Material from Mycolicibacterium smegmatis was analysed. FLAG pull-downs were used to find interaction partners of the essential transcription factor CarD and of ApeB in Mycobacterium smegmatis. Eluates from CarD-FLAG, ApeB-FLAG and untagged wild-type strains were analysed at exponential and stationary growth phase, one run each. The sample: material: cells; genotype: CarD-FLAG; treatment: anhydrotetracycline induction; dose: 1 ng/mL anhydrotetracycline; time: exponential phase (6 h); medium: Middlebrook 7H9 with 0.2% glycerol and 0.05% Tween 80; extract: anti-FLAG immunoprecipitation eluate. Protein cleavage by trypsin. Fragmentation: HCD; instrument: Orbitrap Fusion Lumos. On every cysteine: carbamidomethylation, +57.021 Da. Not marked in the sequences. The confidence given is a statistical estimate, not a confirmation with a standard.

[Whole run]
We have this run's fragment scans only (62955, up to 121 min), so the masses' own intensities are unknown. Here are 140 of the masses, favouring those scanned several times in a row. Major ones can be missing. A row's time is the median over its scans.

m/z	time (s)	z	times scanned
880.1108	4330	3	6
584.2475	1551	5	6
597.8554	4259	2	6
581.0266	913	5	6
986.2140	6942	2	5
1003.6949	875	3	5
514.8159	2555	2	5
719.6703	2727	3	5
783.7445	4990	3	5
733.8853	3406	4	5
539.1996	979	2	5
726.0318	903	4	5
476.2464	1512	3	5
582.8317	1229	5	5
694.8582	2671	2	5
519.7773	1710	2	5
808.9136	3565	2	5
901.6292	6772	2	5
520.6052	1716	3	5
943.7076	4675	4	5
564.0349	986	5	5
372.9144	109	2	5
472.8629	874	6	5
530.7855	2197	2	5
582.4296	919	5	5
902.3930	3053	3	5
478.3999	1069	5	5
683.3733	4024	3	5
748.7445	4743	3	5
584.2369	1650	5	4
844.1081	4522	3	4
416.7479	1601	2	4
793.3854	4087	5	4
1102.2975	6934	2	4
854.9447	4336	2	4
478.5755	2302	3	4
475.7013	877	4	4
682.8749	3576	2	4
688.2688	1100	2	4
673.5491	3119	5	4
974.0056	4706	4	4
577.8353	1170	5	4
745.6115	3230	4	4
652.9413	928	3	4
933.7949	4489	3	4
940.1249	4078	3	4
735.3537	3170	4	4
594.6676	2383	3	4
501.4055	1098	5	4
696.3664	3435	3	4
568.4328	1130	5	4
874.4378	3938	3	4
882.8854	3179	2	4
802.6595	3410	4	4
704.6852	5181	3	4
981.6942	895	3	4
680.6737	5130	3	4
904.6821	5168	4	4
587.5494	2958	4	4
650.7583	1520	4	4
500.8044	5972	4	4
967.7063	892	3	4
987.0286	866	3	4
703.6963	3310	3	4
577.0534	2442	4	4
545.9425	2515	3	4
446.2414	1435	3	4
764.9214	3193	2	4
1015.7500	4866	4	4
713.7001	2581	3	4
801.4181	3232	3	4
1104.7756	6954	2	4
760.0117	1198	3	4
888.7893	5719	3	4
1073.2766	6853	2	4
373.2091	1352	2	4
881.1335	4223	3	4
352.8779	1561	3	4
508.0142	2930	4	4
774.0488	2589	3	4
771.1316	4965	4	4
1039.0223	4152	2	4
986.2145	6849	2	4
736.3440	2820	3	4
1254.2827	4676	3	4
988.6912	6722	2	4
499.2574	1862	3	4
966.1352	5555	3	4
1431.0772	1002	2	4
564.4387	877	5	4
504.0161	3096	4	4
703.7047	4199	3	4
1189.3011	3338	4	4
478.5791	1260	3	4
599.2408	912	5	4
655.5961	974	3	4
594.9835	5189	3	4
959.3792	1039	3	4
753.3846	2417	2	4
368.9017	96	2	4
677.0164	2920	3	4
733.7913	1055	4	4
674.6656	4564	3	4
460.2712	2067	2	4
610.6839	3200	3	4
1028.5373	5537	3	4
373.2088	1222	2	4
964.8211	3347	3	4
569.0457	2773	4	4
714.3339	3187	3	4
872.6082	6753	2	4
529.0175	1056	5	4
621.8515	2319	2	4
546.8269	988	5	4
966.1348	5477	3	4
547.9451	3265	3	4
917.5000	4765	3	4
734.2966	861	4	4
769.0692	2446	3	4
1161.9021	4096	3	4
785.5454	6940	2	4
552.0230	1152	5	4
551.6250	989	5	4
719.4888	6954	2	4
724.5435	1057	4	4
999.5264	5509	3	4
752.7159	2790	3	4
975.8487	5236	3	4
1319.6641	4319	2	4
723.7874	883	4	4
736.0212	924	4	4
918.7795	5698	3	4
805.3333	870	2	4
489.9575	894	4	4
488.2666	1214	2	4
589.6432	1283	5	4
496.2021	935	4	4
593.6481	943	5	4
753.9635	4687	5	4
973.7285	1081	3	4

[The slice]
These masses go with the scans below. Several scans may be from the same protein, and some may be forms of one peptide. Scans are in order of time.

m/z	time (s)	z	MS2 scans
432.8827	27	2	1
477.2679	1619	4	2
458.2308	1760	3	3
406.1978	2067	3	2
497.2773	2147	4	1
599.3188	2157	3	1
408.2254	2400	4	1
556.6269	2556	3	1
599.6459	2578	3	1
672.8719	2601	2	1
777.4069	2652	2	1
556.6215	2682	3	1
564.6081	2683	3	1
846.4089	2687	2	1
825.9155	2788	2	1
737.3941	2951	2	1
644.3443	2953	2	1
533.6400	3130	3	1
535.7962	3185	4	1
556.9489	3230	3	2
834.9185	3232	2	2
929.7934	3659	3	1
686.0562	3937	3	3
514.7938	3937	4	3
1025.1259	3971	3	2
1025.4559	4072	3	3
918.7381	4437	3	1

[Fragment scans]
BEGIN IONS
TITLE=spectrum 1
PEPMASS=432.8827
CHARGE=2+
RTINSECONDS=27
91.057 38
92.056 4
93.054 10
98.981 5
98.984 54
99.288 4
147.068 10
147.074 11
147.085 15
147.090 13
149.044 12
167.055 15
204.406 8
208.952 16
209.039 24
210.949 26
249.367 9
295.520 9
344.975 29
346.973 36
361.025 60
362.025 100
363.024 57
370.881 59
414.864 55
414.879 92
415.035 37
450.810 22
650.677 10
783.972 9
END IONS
Call: none found

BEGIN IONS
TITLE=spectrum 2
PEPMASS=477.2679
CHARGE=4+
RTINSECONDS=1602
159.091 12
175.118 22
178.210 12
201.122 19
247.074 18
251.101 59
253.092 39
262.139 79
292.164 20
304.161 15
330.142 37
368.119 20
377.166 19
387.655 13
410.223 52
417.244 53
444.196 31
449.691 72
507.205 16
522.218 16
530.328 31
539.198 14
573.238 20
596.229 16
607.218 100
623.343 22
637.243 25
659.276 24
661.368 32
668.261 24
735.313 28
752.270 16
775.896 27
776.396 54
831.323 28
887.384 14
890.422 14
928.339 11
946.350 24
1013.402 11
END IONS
Call: KVKPPRTHWDMLLER
Confidence in the match: almost certain
Protein: RNA polymerase-binding protein RbpA (rbpA, A0QZ11)
Peak annotations:
W immonium	159.091
y1	175.118
y2	304.161
y3	417.244
y4	530.328
b10²⁺	623.343
y5	661.368
y12²⁺	775.896
y6	776.396

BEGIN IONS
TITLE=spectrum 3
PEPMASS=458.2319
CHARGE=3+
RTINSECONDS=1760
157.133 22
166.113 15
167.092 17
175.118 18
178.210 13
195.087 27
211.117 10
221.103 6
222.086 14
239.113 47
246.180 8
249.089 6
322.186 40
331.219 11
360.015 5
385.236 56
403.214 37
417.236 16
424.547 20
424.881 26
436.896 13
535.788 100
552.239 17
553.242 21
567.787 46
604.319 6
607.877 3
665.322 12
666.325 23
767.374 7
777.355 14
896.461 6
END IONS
Call: THWDM(ox)LLERR
Confidence in the match: highly likely
Protein: RNA polymerase-binding protein RbpA (rbpA, A0QZ11)
Peak annotations:
y2²⁺	166.113
y1	175.118
a2	211.117
b2-H2O	221.103
b2	239.113
y2	331.219
y6-CH4SO²⁺	385.236
y6²⁺	417.236
y9³⁺	424.547
y9³⁺ M+1	424.881
p-CH4SO³⁺	436.896
y8-CH4SO²⁺	535.788
y8²⁺	567.787

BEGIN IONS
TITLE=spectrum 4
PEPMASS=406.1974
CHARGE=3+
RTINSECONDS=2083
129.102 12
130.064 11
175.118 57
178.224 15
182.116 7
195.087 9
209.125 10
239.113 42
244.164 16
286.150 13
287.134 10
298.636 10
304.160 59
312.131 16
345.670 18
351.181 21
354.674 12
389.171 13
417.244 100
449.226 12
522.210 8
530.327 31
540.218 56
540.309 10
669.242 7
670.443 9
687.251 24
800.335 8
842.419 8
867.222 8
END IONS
Relative to scan 2, the neutral mass is about 689.47 Da lighter. Recurring here: scan 2's y1, y2, y3 and y4.
Call: THWDM(ox)LLER
Confidence in the match: almost certain
Protein: RNA polymerase-binding protein RbpA (rbpA, A0QZ11)
Peak annotations:
y1	175.118
y3²⁺	209.125
b2	239.113
y2-H2O	286.150
y2-NH3	287.134
y2	304.160
y3	417.244
b4-H2O	522.210
y4	530.327
b4	540.218
b5-H2O	669.242
b5	687.251
b6	800.335

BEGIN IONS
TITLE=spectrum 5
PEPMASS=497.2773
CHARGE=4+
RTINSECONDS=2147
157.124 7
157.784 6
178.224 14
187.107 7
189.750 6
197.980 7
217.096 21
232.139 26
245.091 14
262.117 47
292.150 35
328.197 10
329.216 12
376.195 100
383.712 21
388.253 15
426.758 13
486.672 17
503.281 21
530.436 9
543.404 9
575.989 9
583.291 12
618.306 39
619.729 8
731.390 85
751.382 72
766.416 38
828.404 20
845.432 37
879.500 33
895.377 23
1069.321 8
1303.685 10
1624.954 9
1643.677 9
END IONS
Call: LGRVPDQLISGVPAHVDGR
Confidence in the match: highly likely
Protein: KsdD-like steroid dehydrogenase MSMEG_5835 (MSMEG_5835, A0R4H4)
Peak annotations:
y2	232.139
y5²⁺	292.150
y7²⁺	376.195
b7²⁺	383.712
y5	583.291
y7	751.382
b7	766.416
b8	879.500

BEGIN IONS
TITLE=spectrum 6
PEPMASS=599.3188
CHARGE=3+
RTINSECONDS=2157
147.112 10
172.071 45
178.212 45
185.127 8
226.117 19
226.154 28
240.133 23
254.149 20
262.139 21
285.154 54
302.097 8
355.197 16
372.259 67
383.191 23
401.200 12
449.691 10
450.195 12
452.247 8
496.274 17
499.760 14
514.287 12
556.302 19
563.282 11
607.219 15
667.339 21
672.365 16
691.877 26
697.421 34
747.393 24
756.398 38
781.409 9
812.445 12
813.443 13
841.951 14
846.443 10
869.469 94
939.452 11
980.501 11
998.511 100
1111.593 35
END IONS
Call: NGLEGTLIEGDVPEPKK
Confidence in the match: almost certain
Protein: RNA polymerase-binding protein RbpA (rbpA, A0QZ11)
Peak annotations:
y1	147.112
b2	172.071
int PK	226.154
b3	285.154
int EGD	302.097
int EPK	355.197
y3	372.259
int LEGT	401.200
int PEPK	452.247
y9²⁺	499.760
y10²⁺	556.302
b7-H2O	667.339
y13²⁺	691.877
y6	697.421
y14-H2O²⁺	747.393
y14²⁺	756.398
b8-NH3	781.409
y7	812.445
y8	869.469
y9-H2O	980.501
y9	998.511
y10	1111.593

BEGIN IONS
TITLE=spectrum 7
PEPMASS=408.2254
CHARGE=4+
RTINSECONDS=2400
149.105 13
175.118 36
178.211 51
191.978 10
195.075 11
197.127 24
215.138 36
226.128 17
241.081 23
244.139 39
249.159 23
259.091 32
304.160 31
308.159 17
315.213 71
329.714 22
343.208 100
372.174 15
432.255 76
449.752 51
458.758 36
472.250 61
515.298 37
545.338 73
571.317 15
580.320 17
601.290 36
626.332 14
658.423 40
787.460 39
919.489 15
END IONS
Call: RSVEELEELLKER
Confidence in the match: almost certain
Protein: RNA polymerase-binding protein RbpA (rbpA, A0QZ11)
Peak annotations:
y1	175.118
b2-H2O	226.128
int EE-H2O	241.081
b2	244.139
int EE	259.091
y2	304.160
a3	315.213
y5²⁺	329.714
b3	343.208
int EEL	372.174
y3	432.255
y7-H2O²⁺	449.752
y7²⁺	458.758
b4	472.250
y8²⁺	515.298
y4	545.338
b5	601.290
y5	658.423
y6	787.460

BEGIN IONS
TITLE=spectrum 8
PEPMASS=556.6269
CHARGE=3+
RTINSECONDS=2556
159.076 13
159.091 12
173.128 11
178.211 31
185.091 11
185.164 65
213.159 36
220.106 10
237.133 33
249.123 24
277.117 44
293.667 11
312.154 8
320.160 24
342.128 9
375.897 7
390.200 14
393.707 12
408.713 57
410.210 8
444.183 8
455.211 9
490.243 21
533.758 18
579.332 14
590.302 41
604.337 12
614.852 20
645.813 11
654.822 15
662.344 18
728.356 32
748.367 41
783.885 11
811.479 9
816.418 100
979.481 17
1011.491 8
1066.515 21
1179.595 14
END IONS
Call: VLFELSYPDEKTAR
Confidence in the match: almost certain
Protein: Large ribosomal subunit protein uL16 (rplP, A0QSD8)
Peak annotations:
a2	185.164
b2	213.159
int FE-CO	249.123
int FE	277.117
y5-H2O²⁺	293.667
int PDE	342.128
int LFE	390.200
y7²⁺	408.713
y8²⁺	490.243
y9²⁺	533.758
y10²⁺	590.302
y5	604.337
y11-H2O²⁺	645.813
y11²⁺	654.822
y12²⁺	728.356
y7	816.418
y8	979.481
y9	1066.515
y10	1179.595

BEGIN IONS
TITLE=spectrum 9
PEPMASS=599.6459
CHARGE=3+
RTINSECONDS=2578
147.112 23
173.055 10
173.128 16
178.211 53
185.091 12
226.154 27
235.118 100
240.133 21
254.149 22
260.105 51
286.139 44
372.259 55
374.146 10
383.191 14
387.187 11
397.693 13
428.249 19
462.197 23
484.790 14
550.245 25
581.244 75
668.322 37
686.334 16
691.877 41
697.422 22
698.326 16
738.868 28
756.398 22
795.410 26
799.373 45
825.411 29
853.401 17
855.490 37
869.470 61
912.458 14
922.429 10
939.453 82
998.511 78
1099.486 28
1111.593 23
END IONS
Relative to scan 6, the neutral mass is about 0.98 Da heavier. Recurring here: scan 6's y1, y3, y6, y8, y9, y10, y13²⁺ and y14²⁺. Moved by the same mass: scan 6's b2 to 173.055, b3 to 286.139.
Call: N(deam)GLEGTLIEGDVPEPKK
Confidence in the match: almost certain
Protein: RNA polymerase-binding protein RbpA (rbpA, A0QZ11)
Peak annotations:
y1	147.112
b2	173.055
b3	286.139
y3	372.259
b7-H2O	668.322
b7	686.334
y13²⁺	691.877
y6	697.422
y14²⁺	756.398
y8	869.470
y9	998.511
y10	1111.593

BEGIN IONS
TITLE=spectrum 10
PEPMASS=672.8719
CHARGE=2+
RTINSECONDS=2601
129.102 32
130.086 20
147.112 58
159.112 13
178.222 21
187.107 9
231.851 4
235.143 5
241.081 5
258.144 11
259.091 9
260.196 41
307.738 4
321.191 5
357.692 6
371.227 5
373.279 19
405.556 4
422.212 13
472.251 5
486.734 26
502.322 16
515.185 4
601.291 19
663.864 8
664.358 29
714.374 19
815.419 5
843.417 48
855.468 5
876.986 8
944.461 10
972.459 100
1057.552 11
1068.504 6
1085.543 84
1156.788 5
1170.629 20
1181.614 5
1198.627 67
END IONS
Against scan 7, this peptide measures about 285.14 Da lighter. Shared peaks include scan 7's b4 and b5. Shifted by that mass: scan 7's y3 to 147.112 (y1 here), y4 to 260.196 (y2 here), y5 to 373.279 (y3 here), y6 to 502.322 (y4 here).
Call: RSVEELEELLK
Confidence in the match: almost certain
Protein: RNA polymerase-binding protein RbpA (rbpA, A0QZ11)
Peak annotations:
y1-H2O	129.102
y1-NH3	130.086
y1	147.112
int SV-CO	159.112
int SV	187.107
int EE-H2O	241.081
int EE	259.091
y2	260.196
b6²⁺	357.692
y3	373.279
b7²⁺	422.212
b4	472.251
b8²⁺	486.734
y4	502.322
b5	601.291
p-H2O²⁺	663.864
p-NH3²⁺	664.358
b6	714.374
a7	815.419
b7	843.417
a8	944.461
b8	972.459
a9	1057.552
b9	1085.543
y10-H2O	1170.629
b10	1198.627

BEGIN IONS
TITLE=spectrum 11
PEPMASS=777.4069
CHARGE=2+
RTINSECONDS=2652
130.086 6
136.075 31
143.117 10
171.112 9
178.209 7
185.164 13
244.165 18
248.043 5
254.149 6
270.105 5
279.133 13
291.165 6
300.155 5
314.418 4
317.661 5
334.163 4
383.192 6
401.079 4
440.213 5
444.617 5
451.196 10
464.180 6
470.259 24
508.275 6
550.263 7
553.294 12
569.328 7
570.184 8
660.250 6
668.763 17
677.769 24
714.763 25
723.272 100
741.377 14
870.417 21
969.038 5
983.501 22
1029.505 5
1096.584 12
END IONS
Call: GLEGTLIEGDVPEPK
Confidence in the match: almost certain
Protein: RNA polymerase-binding protein RbpA (rbpA, A0QZ11)
Peak annotations:
y1-NH3	130.086
a2	143.117
b2	171.112
y2	244.165
b3	300.155
b5-H2O	440.213
y4	470.259
b6-H2O	553.294
y5	569.328
y7	741.377
y8	870.417
y9	983.501
y10	1096.584

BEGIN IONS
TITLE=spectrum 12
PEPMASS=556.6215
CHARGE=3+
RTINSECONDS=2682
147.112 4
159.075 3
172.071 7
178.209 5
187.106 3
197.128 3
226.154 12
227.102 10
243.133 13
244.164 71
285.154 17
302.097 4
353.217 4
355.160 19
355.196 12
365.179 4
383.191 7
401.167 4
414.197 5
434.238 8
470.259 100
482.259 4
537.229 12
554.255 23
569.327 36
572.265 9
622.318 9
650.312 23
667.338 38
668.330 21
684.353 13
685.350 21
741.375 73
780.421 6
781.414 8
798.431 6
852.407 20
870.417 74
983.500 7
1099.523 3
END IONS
Relative to scan 11, this peptide measures about 114.04 Da heavier. The peaks in common include that scan's y2, y4, y5, y7, y8 and y9. Shifted by that mass: scan 11's b2 to 285.154 (b3 here), b3 to 414.197 (b4 here).
Call: NGLEGTLIEGDVPEPK
Confidence in the match: almost certain
Protein: RNA polymerase-binding protein RbpA (rbpA, A0QZ11)
Peak annotations:
y1	147.112
int GT	159.075
b2	172.071
y3²⁺	187.106
int VP	197.128
y2-H2O	226.154
int PE	227.102
int LE	243.133
y2	244.164
b3	285.154
int EGD	302.097
y3-H2O	355.196
int EGDV	401.167
b4	414.197
y4	470.259
b6-H2O	554.255
y5	569.327
b6	572.265
b7-H2O	667.338
y6	684.353
b7	685.350
y7	741.375
b8-H2O	780.421
b8	798.431
y8-H2O	852.407
y8	870.417
y9	983.500
b11	1099.523

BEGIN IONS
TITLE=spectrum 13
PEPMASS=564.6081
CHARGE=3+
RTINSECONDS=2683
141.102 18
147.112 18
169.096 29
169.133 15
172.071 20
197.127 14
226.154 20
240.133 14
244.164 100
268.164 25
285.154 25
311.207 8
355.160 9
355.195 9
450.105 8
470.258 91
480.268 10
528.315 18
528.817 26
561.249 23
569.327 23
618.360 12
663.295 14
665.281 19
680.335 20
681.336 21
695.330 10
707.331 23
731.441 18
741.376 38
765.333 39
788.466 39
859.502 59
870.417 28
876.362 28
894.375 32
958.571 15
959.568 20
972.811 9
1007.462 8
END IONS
Against scan 12, the neutral mass is about 23.96 Da heavier. Recurring here: scan 12's b2, b3, y1, y2, y4 and y5. Shifted by that mass: that scan's y7 to 765.333, y8 to 894.375, y9 to 1007.462.
Call: NGLEGTLIEGDVPEPK with an aluminium ion in place of three protons (+23.958 Da); the site is not settled
Confidence in the match: highly likely
Protein: RNA polymerase-binding protein RbpA (rbpA, A0QZ11)
Peak annotations:
y1	147.112
int VP-CO	169.133
b2	172.071
int VP	197.127
y2-H2O	226.154
y2	244.164
b3	285.154
y3-H2O	355.195
y4	470.258
y5	569.327
y13-H2O²⁺	695.330
y7	765.333
y8-H2O	876.362
y8	894.375
y9	1007.462

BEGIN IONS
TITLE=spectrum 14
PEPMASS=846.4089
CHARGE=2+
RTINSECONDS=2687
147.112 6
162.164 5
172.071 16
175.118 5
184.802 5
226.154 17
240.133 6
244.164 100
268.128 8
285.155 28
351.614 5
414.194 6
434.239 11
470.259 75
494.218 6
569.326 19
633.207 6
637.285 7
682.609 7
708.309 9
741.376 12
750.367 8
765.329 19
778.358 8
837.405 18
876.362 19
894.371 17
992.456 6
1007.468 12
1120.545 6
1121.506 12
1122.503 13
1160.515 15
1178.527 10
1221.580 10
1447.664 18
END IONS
Same neutral mass as scan 13, at another charge and at about the same time. The peaks in common include scan 13's b3, y1, y2, y4, y5, y7, y8 and y9.
Call: NGLEGTLIEGDVPEPK plus an aluminium ion in place of three protons (+23.958 Da), site not determined
Confidence in the match: highly likely
Protein: RNA polymerase-binding protein RbpA (rbpA, A0QZ11)
Peak annotations:
y1	147.112
b2	172.071
y2-H2O	226.154
y2	244.164
b3-NH3	268.128
b3	285.155
b4	414.194
y4	470.259
y5	569.326
y6	708.309
y7	765.329
p-H2O²⁺	837.405
y8-H2O	876.362
y8	894.371
y9	1007.468
y10	1120.545
y11	1221.580

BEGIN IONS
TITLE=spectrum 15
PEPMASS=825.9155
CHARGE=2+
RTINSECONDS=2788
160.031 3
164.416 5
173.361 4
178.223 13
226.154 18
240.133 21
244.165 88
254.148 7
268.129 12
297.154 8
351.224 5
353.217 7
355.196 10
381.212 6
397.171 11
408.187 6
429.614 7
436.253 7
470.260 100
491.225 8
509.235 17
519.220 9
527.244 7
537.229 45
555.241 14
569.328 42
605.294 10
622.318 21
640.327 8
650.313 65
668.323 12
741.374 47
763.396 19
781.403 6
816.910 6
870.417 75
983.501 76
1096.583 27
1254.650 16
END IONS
Compared with scan 12, the neutral mass is about 17.03 Da lighter. Recurring here: scan 12's y2, y4, y5, y7, y8 and y9. Shifted by that mass: scan 12's b3 to 268.129, b4 to 397.171, b6 to 555.241, b7 to 668.323, b8 to 781.403.
Call: N(-nh3)GLEGTLIEGDVPEPK
Confidence in the match: more likely than not
Protein: RNA polymerase-binding protein RbpA (rbpA, A0QZ11), if the peptide is right
Peak annotations:
y2-H2O	226.154
a3	240.133
y2	244.165
b3	268.129
y3-H2O	355.196
b4	397.171
y4	470.260
a6	527.244
b6-H2O	537.229
b6	555.241
y5	569.328
a7	640.327
b7-H2O	650.313
b7	668.323
y7	741.374
b8-H2O	763.396
b8	781.403
p-H2O²⁺	816.910
y8	870.417
y9	983.501
y10	1096.583
y12	1254.650

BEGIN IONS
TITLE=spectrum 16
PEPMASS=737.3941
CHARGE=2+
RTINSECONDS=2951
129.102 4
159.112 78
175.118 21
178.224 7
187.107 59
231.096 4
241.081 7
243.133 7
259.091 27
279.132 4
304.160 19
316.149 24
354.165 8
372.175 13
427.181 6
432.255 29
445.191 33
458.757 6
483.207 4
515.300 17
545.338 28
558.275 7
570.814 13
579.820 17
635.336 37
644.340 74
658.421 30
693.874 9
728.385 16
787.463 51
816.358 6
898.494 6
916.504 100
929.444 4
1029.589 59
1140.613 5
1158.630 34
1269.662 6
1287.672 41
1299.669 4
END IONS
Relative to scan 7, the neutral mass is about 156.10 Da lighter. Shared peaks include scan 7's y1, y2, y3, y4, y5, y6, y7²⁺ and y8²⁺. Shifted by that mass: that scan's b3 to 187.107 (b2 here), b4 to 316.149 (b3 here), b5 to 445.191 (b4 here).
Call: SVEELEELLKER
Confidence in the match: almost certain
Protein: RNA polymerase-binding protein RbpA (rbpA, A0QZ11)
Peak annotations:
a2	159.112
y1	175.118
b2	187.107
int EE-CO	231.096
int EE-H2O	241.081
int EL	243.133
int EE	259.091
y2	304.160
b3	316.149
int EEL-H2O	354.165
int EEL	372.175
b4-H2O	427.181
y3	432.255
b4	445.191
y7²⁺	458.757
y8²⁺	515.300
y4	545.338
b5	558.275
y9-H2O²⁺	570.814
y9²⁺	579.820
y10-H2O²⁺	635.336
y10²⁺	644.340
y5	658.421
y11²⁺	693.874
p-H2O²⁺	728.385
y6	787.463
b7	816.358
y7-H2O	898.494
y7	916.504
b8	929.444
y8	1029.589
y9-H2O	1140.613
y9	1158.630
y10-H2O	1269.662
y10	1287.672
b11	1299.669

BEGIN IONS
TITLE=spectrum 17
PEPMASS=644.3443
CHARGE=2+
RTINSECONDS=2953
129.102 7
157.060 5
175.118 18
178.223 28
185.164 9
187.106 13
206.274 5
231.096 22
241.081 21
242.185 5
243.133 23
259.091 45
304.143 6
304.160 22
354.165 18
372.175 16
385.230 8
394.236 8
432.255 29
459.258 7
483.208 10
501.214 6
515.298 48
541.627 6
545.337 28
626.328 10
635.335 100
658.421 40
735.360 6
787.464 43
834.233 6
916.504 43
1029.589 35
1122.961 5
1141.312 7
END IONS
Relative to scan 16, this peptide measures about 186.10 Da lighter. The peaks in common include scan 16's y2, y3, y4, y5, y6, y7, y8 and y8²⁺. Shifted by that mass: that scan's b4 to 259.091 (b2 here), b5 to 372.175 (b3 here).
Call: EELEELLKER
Confidence in the match: almost certain
Protein: RNA polymerase-binding protein RbpA (rbpA, A0QZ11)
Peak annotations:
y1	175.118
a2	231.096
b2-H2O	241.081
int LK	242.185
int EL	243.133
b2	259.091
y2	304.160
b3-H2O	354.165
b3	372.175
y6-H2O²⁺	385.230
y6²⁺	394.236
y3	432.255
b4-H2O	483.208
b4	501.214
y8²⁺	515.298
y4	545.337
p-H2O²⁺	635.335
y5	658.421
y6	787.464
y7	916.504
y8	1029.589

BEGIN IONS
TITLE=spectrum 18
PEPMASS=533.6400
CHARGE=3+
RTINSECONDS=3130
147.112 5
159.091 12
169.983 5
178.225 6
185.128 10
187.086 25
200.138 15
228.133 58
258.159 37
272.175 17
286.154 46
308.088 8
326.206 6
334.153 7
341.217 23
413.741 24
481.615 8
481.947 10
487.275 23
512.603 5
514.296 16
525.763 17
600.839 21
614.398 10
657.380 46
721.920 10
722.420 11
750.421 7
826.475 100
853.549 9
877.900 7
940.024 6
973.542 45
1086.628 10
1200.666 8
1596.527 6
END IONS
Call: VWINIFPDRPLTK
Confidence in the match: almost certain
Protein: Large ribosomal subunit protein uL16 (rplP, A0QSD8)
Peak annotations:
y1	147.112
W immonium	159.091
int IN-CO	200.138
int IN	228.133
a2	258.159
b2	286.154
int INI	341.217
y7²⁺	413.741
y8²⁺	487.275
y10²⁺	600.839
y5	614.398
y11²⁺	657.380
y12²⁺	750.421
y7	826.475
y8	973.542
y9	1086.628
y10	1200.666

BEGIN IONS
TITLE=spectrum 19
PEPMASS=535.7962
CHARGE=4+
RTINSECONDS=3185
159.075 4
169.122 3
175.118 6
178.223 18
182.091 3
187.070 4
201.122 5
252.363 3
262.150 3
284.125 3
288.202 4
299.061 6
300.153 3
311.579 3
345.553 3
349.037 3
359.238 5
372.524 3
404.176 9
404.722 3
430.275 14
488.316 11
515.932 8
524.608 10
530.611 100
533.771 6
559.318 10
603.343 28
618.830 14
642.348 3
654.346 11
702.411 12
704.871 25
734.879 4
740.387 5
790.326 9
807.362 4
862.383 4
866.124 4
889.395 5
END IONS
Call: GELALKDAQAKVDELEAALR
Confidence in the match: highly likely
Peak annotations:
a2	159.075
y1	175.118
b2	187.070
y2	288.202
b3	300.153
y3	359.238
y4	430.275
y5	559.318
b14²⁺	734.879

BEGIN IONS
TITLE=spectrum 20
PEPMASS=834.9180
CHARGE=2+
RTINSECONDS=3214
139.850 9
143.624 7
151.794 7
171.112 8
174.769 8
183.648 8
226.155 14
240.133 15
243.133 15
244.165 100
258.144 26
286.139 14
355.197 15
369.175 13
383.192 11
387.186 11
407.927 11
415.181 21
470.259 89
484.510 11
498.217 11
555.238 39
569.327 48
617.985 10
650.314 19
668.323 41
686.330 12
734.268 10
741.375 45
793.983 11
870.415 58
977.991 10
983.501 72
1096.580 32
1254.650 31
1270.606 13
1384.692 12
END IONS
Against scan 12, this peptide measures about 0.98 Da heavier. Recurring here: scan 12's y2, y4, y5, y7, y8 and y9. Moved by the same mass: that scan's b3 to 286.139, b4 to 415.181, b7 to 686.330.
Call: N(deam)GLEGTLIEGDVPEPK
Confidence in the match: almost certain
Protein: RNA polymerase-binding protein RbpA (rbpA, A0QZ11)
Peak annotations:
int GL	171.112
y2-H2O	226.155
int LE	243.133
y2	244.165
a3	258.144
b3	286.139
y3-H2O	355.197
int GDVP	369.175
a4	387.186
b4	415.181
y4	470.259
b6-H2O	555.238
y5	569.327
b7-H2O	668.323
b7	686.330
y7	741.375
y8	870.415
y9	983.501
y10	1096.580
y12	1254.650

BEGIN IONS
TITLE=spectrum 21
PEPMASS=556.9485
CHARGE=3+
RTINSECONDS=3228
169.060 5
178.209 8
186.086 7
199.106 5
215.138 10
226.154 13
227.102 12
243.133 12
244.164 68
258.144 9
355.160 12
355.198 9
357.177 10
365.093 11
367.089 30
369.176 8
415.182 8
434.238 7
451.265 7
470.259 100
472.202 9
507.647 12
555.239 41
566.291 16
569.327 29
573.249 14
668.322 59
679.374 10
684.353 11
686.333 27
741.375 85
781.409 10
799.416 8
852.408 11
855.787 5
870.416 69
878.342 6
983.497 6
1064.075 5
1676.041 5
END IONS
The same neutral mass as scan 20, in a different charge state and at about the same time. Recurring here: that scan's b4, b7, y2, y4, y5, y7, y8 and y9.
Call: N(deam)GLEGTLIEGDVPEPK
Confidence in the match: almost certain
Protein: RNA polymerase-binding protein RbpA (rbpA, A0QZ11)
Peak annotations:
int PE-CO	199.106
int TL	215.138
y2-H2O	226.154
int PE	227.102
int LE	243.133
y2	244.164
a3	258.144
y3-H2O	355.198
int GLEG	357.177
int GDVP	369.176
b4	415.182
y4	470.259
b5	472.202
b6-H2O	555.239
y5	569.327
b6	573.249
b7-H2O	668.322
y6	684.353
b7	686.333
y7	741.375
b8-H2O	781.409
b8	799.416
y8-H2O	852.408
y8	870.416
y9	983.497

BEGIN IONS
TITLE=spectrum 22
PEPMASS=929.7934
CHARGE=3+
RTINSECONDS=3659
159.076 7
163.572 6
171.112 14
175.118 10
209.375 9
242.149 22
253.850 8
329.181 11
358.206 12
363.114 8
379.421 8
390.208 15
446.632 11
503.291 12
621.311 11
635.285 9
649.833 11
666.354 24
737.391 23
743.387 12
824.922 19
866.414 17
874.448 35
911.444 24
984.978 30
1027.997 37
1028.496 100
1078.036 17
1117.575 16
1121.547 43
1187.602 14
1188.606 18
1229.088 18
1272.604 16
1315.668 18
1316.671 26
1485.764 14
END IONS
Call: GIASGGTSVSFGDYGIQALEHAYITNR isolated at M+3
Confidence in the match: highly likely
Protein: Large ribosomal subunit protein uL16 (rplP, A0QSD8)
Peak annotations:
int AS	159.076
b2	171.112
y1	175.118
b3	242.149
b4	329.181
y3	390.208
y4	503.291
y5	666.354
y6	737.391
y13²⁺	743.387
y14²⁺	824.922
y7	874.448
y18²⁺	1027.997
y18²⁺ M+1	1028.496
y10	1187.602
y10 M+1	1188.606
y11	1315.668
y11 M+1	1316.671
y13	1485.764

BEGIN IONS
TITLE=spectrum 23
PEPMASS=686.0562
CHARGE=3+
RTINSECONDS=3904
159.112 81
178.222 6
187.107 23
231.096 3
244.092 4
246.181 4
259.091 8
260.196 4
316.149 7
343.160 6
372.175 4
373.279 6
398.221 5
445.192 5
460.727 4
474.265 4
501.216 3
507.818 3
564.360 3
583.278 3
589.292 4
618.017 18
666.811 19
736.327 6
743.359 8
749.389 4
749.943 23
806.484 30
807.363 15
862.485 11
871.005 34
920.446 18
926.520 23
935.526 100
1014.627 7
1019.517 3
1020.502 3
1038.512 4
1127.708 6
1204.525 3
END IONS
Against scan 16, this peptide measures about 582.37 Da heavier. Shared peaks include that scan's b2, b3 and b4. Moved by the same mass, divided by the ion's charge: scan 16's y3 to 1014.627 (y8 here), y4 to 1127.708 (y9 here), y7²⁺ to 749.943 (y12²⁺ here), y8²⁺ to 806.484 (y13²⁺ here), y9²⁺ to 871.005 (y14²⁺ here).
Call: SVEELEELLKERLDLIK
Confidence in the match: almost certain
Protein: RNA polymerase-binding protein RbpA (rbpA, A0QZ11)
Peak annotations:
a2	159.112
b2	187.107
int EE-CO	231.096
int EE	259.091
y2	260.196
b3	316.149
int EEL	372.175
y3	373.279
b4	445.192
int EELE	501.216
y8²⁺	507.818
y9²⁺	564.360
y12²⁺	749.943
y13²⁺	806.484
y14-NH3²⁺	862.485
y14²⁺	871.005
y15-H2O²⁺	926.520
y15²⁺	935.526
y8	1014.627
y9	1127.708
Likely also present: QTPQQIVDQVLAM(ox)DEGLR [z=3] - y4 474.265, b5 583.278, y5 589.292, y6 736.327, y7 807.363, y8 920.446, y9 1019.517, b9 1038.512

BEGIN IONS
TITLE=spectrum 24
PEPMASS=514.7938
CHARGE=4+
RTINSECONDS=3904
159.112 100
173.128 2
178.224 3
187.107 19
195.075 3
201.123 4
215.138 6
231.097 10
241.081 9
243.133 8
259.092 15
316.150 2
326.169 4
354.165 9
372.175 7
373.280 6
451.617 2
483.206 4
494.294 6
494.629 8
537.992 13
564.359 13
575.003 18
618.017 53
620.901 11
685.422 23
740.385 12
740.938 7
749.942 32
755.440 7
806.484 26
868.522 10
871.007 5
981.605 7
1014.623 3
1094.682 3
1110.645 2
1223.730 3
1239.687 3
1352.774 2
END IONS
The same neutral mass as scan 23, at another charge and at about the same time. The peaks in common include that scan's b2, b3, y3, y8, y9²⁺, y12²⁺, y13²⁺ and y14²⁺.
Call: SVEELEELLKERLDLIK
Confidence in the match: almost certain
Protein: RNA polymerase-binding protein RbpA (rbpA, A0QZ11)
Peak annotations:
a2	159.112
b2	187.107
int EL-CO	215.138
int EE-CO	231.097
int EE-H2O	241.081
int EL	243.133
int EE	259.092
b3	316.150
int EEL-H2O	354.165
int EEL	372.175
y3	373.280
y13³⁺	537.992
y9²⁺	564.359
y10²⁺	620.901
y11²⁺	685.422
y12-H2O²⁺	740.938
y12²⁺	749.942
y13²⁺	806.484
y7-H2O	868.522
y14²⁺	871.007
y8	1014.623

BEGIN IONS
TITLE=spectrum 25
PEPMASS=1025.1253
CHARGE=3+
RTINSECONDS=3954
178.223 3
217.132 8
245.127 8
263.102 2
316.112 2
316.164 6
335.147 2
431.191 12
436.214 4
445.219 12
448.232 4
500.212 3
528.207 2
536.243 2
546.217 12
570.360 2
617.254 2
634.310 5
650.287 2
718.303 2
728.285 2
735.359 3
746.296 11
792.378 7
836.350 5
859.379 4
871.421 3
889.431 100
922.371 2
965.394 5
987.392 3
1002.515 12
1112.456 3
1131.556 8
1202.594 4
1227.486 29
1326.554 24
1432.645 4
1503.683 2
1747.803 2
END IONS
Call: YRTDNGEEFDVPFADDAEIPGTWLCR
Confidence in the match: almost certain
Protein: RNA polymerase-binding protein RbpA (rbpA, A0QZ11)
Peak annotations:
int PF-CO	217.132
int PF	245.127
int FD	263.102
int GEE	316.112
int PFA	316.164
y2	335.147
int PFAD	431.191
y7-H2O²⁺	436.214
y7²⁺	445.219
y3	448.232
b4	536.243
int PFADD	546.217
int PFADDA	617.254
y4	634.310
b5	650.287
y5	735.359
y6	792.378
b7	836.350
y7-H2O	871.421
y7	889.431
b8	965.394
y8	1002.515
b9	1112.456
y9	1131.556
y10	1202.594
b10	1227.486
b11	1326.554
y12	1432.645
y13	1503.683
y15	1747.803

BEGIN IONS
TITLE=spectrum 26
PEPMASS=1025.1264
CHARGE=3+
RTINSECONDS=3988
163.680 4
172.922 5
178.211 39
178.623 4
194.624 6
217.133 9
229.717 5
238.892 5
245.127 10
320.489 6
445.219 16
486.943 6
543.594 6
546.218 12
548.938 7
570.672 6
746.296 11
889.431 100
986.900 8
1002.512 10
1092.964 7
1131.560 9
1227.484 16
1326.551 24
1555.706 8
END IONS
Same precursor as scan 25. The peaks in common include scan 25's b10, b11, y7, y7²⁺, y8 and y9.
Call: YRTDNGEEFDVPFADDAEIPGTWLCR
Confidence in the match: about even
Protein: RNA polymerase-binding protein RbpA (rbpA, A0QZ11), if the peptide is right
Peak annotations:
int PF-CO	217.133
int PF	245.127
y7²⁺	445.219
int PFADD	546.218
y7	889.431
y8	1002.512
b19²⁺	1092.964
y9	1131.560
b10	1227.484
b11	1326.551

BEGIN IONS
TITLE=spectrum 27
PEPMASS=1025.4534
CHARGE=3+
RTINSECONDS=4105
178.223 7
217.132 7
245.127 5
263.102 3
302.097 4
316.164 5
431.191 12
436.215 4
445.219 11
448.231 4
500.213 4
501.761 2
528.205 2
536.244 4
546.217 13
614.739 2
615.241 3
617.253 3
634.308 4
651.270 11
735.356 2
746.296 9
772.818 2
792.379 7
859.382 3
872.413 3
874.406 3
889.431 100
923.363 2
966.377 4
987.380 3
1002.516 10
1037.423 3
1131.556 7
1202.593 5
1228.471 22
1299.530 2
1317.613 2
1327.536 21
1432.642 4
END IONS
Relative to scan 25, the neutral mass is about 0.98 Da heavier. The peaks in common include that scan's y5, y6, y7, y7²⁺, y8, y9, y10 and y12. Moved by the same mass: that scan's b5 to 651.270, b8 to 966.377, b10 to 1228.471, b11 to 1327.536.
Call: YRTDN(deam)GEEFDVPFADDAEIPGTWLCR
Confidence in the match: almost certain
Protein: RNA polymerase-binding protein RbpA (rbpA, A0QZ11)
Peak annotations:
int PF-CO	217.132
int PF	245.127
int FD	263.102
int N(deam)GE	302.097
int PFA	316.164
int PFAD	431.191
y7-H2O²⁺	436.215
y7²⁺	445.219
y3	448.231
y8²⁺	501.761
b4	536.244
int PFADD	546.217
b10²⁺	614.739
b10²⁺ M+1	615.241
int PFADDA	617.253
y4	634.308
b5	651.270
y5	735.356
y6	792.379
y15²⁺	874.406
y7	889.431
b8	966.377
y8	1002.516
y9	1131.556
y10	1202.593
b10	1228.471
y11	1317.613
b11	1327.536
y12	1432.642

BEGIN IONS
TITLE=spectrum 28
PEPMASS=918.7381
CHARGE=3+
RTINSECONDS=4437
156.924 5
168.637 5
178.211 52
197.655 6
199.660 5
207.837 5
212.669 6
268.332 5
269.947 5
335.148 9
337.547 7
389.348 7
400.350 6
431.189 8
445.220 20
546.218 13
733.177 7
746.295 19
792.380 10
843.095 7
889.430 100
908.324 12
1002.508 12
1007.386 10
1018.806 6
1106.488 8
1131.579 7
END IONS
Compared with scan 25, the neutral mass is about 319.16 Da lighter. The peaks in common include scan 25's y2, y6, y7, y7²⁺ and y8. Shifted by that mass: that scan's b10 to 908.324 (b8 here), b11 to 1007.386 (b9 here).
Call: TDNGEEFDVPFADDAEIPGTWLCR
Confidence in the match: highly likely
Protein: RNA polymerase-binding protein RbpA (rbpA, A0QZ11)
Peak annotations:
y2	335.148
int PFAD	431.189
y7²⁺	445.220
int PFADD	546.218
y6	792.380
y7	889.430
b8	908.324
y8	1002.508
b9	1007.386

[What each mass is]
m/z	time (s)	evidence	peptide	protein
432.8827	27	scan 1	unassigned	-
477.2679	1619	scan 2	KVKPPRTHWDMLLER	rbpA
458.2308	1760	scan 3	THWDM(ox)LLERR	rbpA
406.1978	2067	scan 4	THWDM(ox)LLER	rbpA
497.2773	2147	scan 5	LGRVPDQLISGVPAHVDGR	MSMEG_5835
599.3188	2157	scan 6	NGLEGTLIEGDVPEPKK	rbpA
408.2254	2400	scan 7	RSVEELEELLKER	rbpA
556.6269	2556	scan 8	VLFELSYPDEKTAR	rplP
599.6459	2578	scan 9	N(deam)GLEGTLIEGDVPEPKK	rbpA
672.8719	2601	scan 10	RSVEELEELLK	rbpA
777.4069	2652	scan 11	GLEGTLIEGDVPEPK	rbpA
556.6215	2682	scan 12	NGLEGTLIEGDVPEPK	rbpA
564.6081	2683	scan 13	NGLEGTLIEGDVPEPK with an aluminium ion in place of three protons (+23.958 Da) (unlocalised)	rbpA
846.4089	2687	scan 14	NGLEGTLIEGDVPEPK with an aluminium ion in place of three protons (+23.958 Da) (unlocalised)	rbpA
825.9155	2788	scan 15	N(-nh3)GLEGTLIEGDVPEPK (uncertain)	rbpA, if the peptide is right
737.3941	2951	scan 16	SVEELEELLKER	rbpA
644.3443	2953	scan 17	EELEELLKER	rbpA
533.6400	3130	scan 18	VWINIFPDRPLTK	rplP
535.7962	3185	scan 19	GELALKDAQAKVDELEAALR	-
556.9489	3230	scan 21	N(deam)GLEGTLIEGDVPEPK	rbpA
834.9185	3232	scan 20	N(deam)GLEGTLIEGDVPEPK	rbpA
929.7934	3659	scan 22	GIASGGTSVSFGDYGIQALEHAYITNR isolated at M+3	rplP
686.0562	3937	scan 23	SVEELEELLKERLDLIK	rbpA
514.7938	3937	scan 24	SVEELEELLKERLDLIK	rbpA
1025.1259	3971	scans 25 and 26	YRTDNGEEFDVPFADDAEIPGTWLCR	rbpA
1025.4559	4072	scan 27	YRTDN(deam)GEEFDVPFADDAEIPGTWLCR	rbpA
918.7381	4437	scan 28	TDNGEEFDVPFADDAEIPGTWLCR	rbpA

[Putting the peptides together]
- Scans 2, 3, 4, 6, 7, 9, 10, 11, 12, 13, 14, 16, 17, 20, 21, 23, 24, 25, 27 and 28: 13 peptides of RNA polymerase-binding protein RbpA (rbpA, A0QZ11). These scans cover residues 32-106 of its 114 residues. Scans 15 and 26 may belong here too.
- Scans 8, 18 and 22: 3 peptides of Large ribosomal subunit protein uL16 (rplP, A0QSD8). These scans cover residues 19-45, 64-76 and 102-115 of its 138 residues.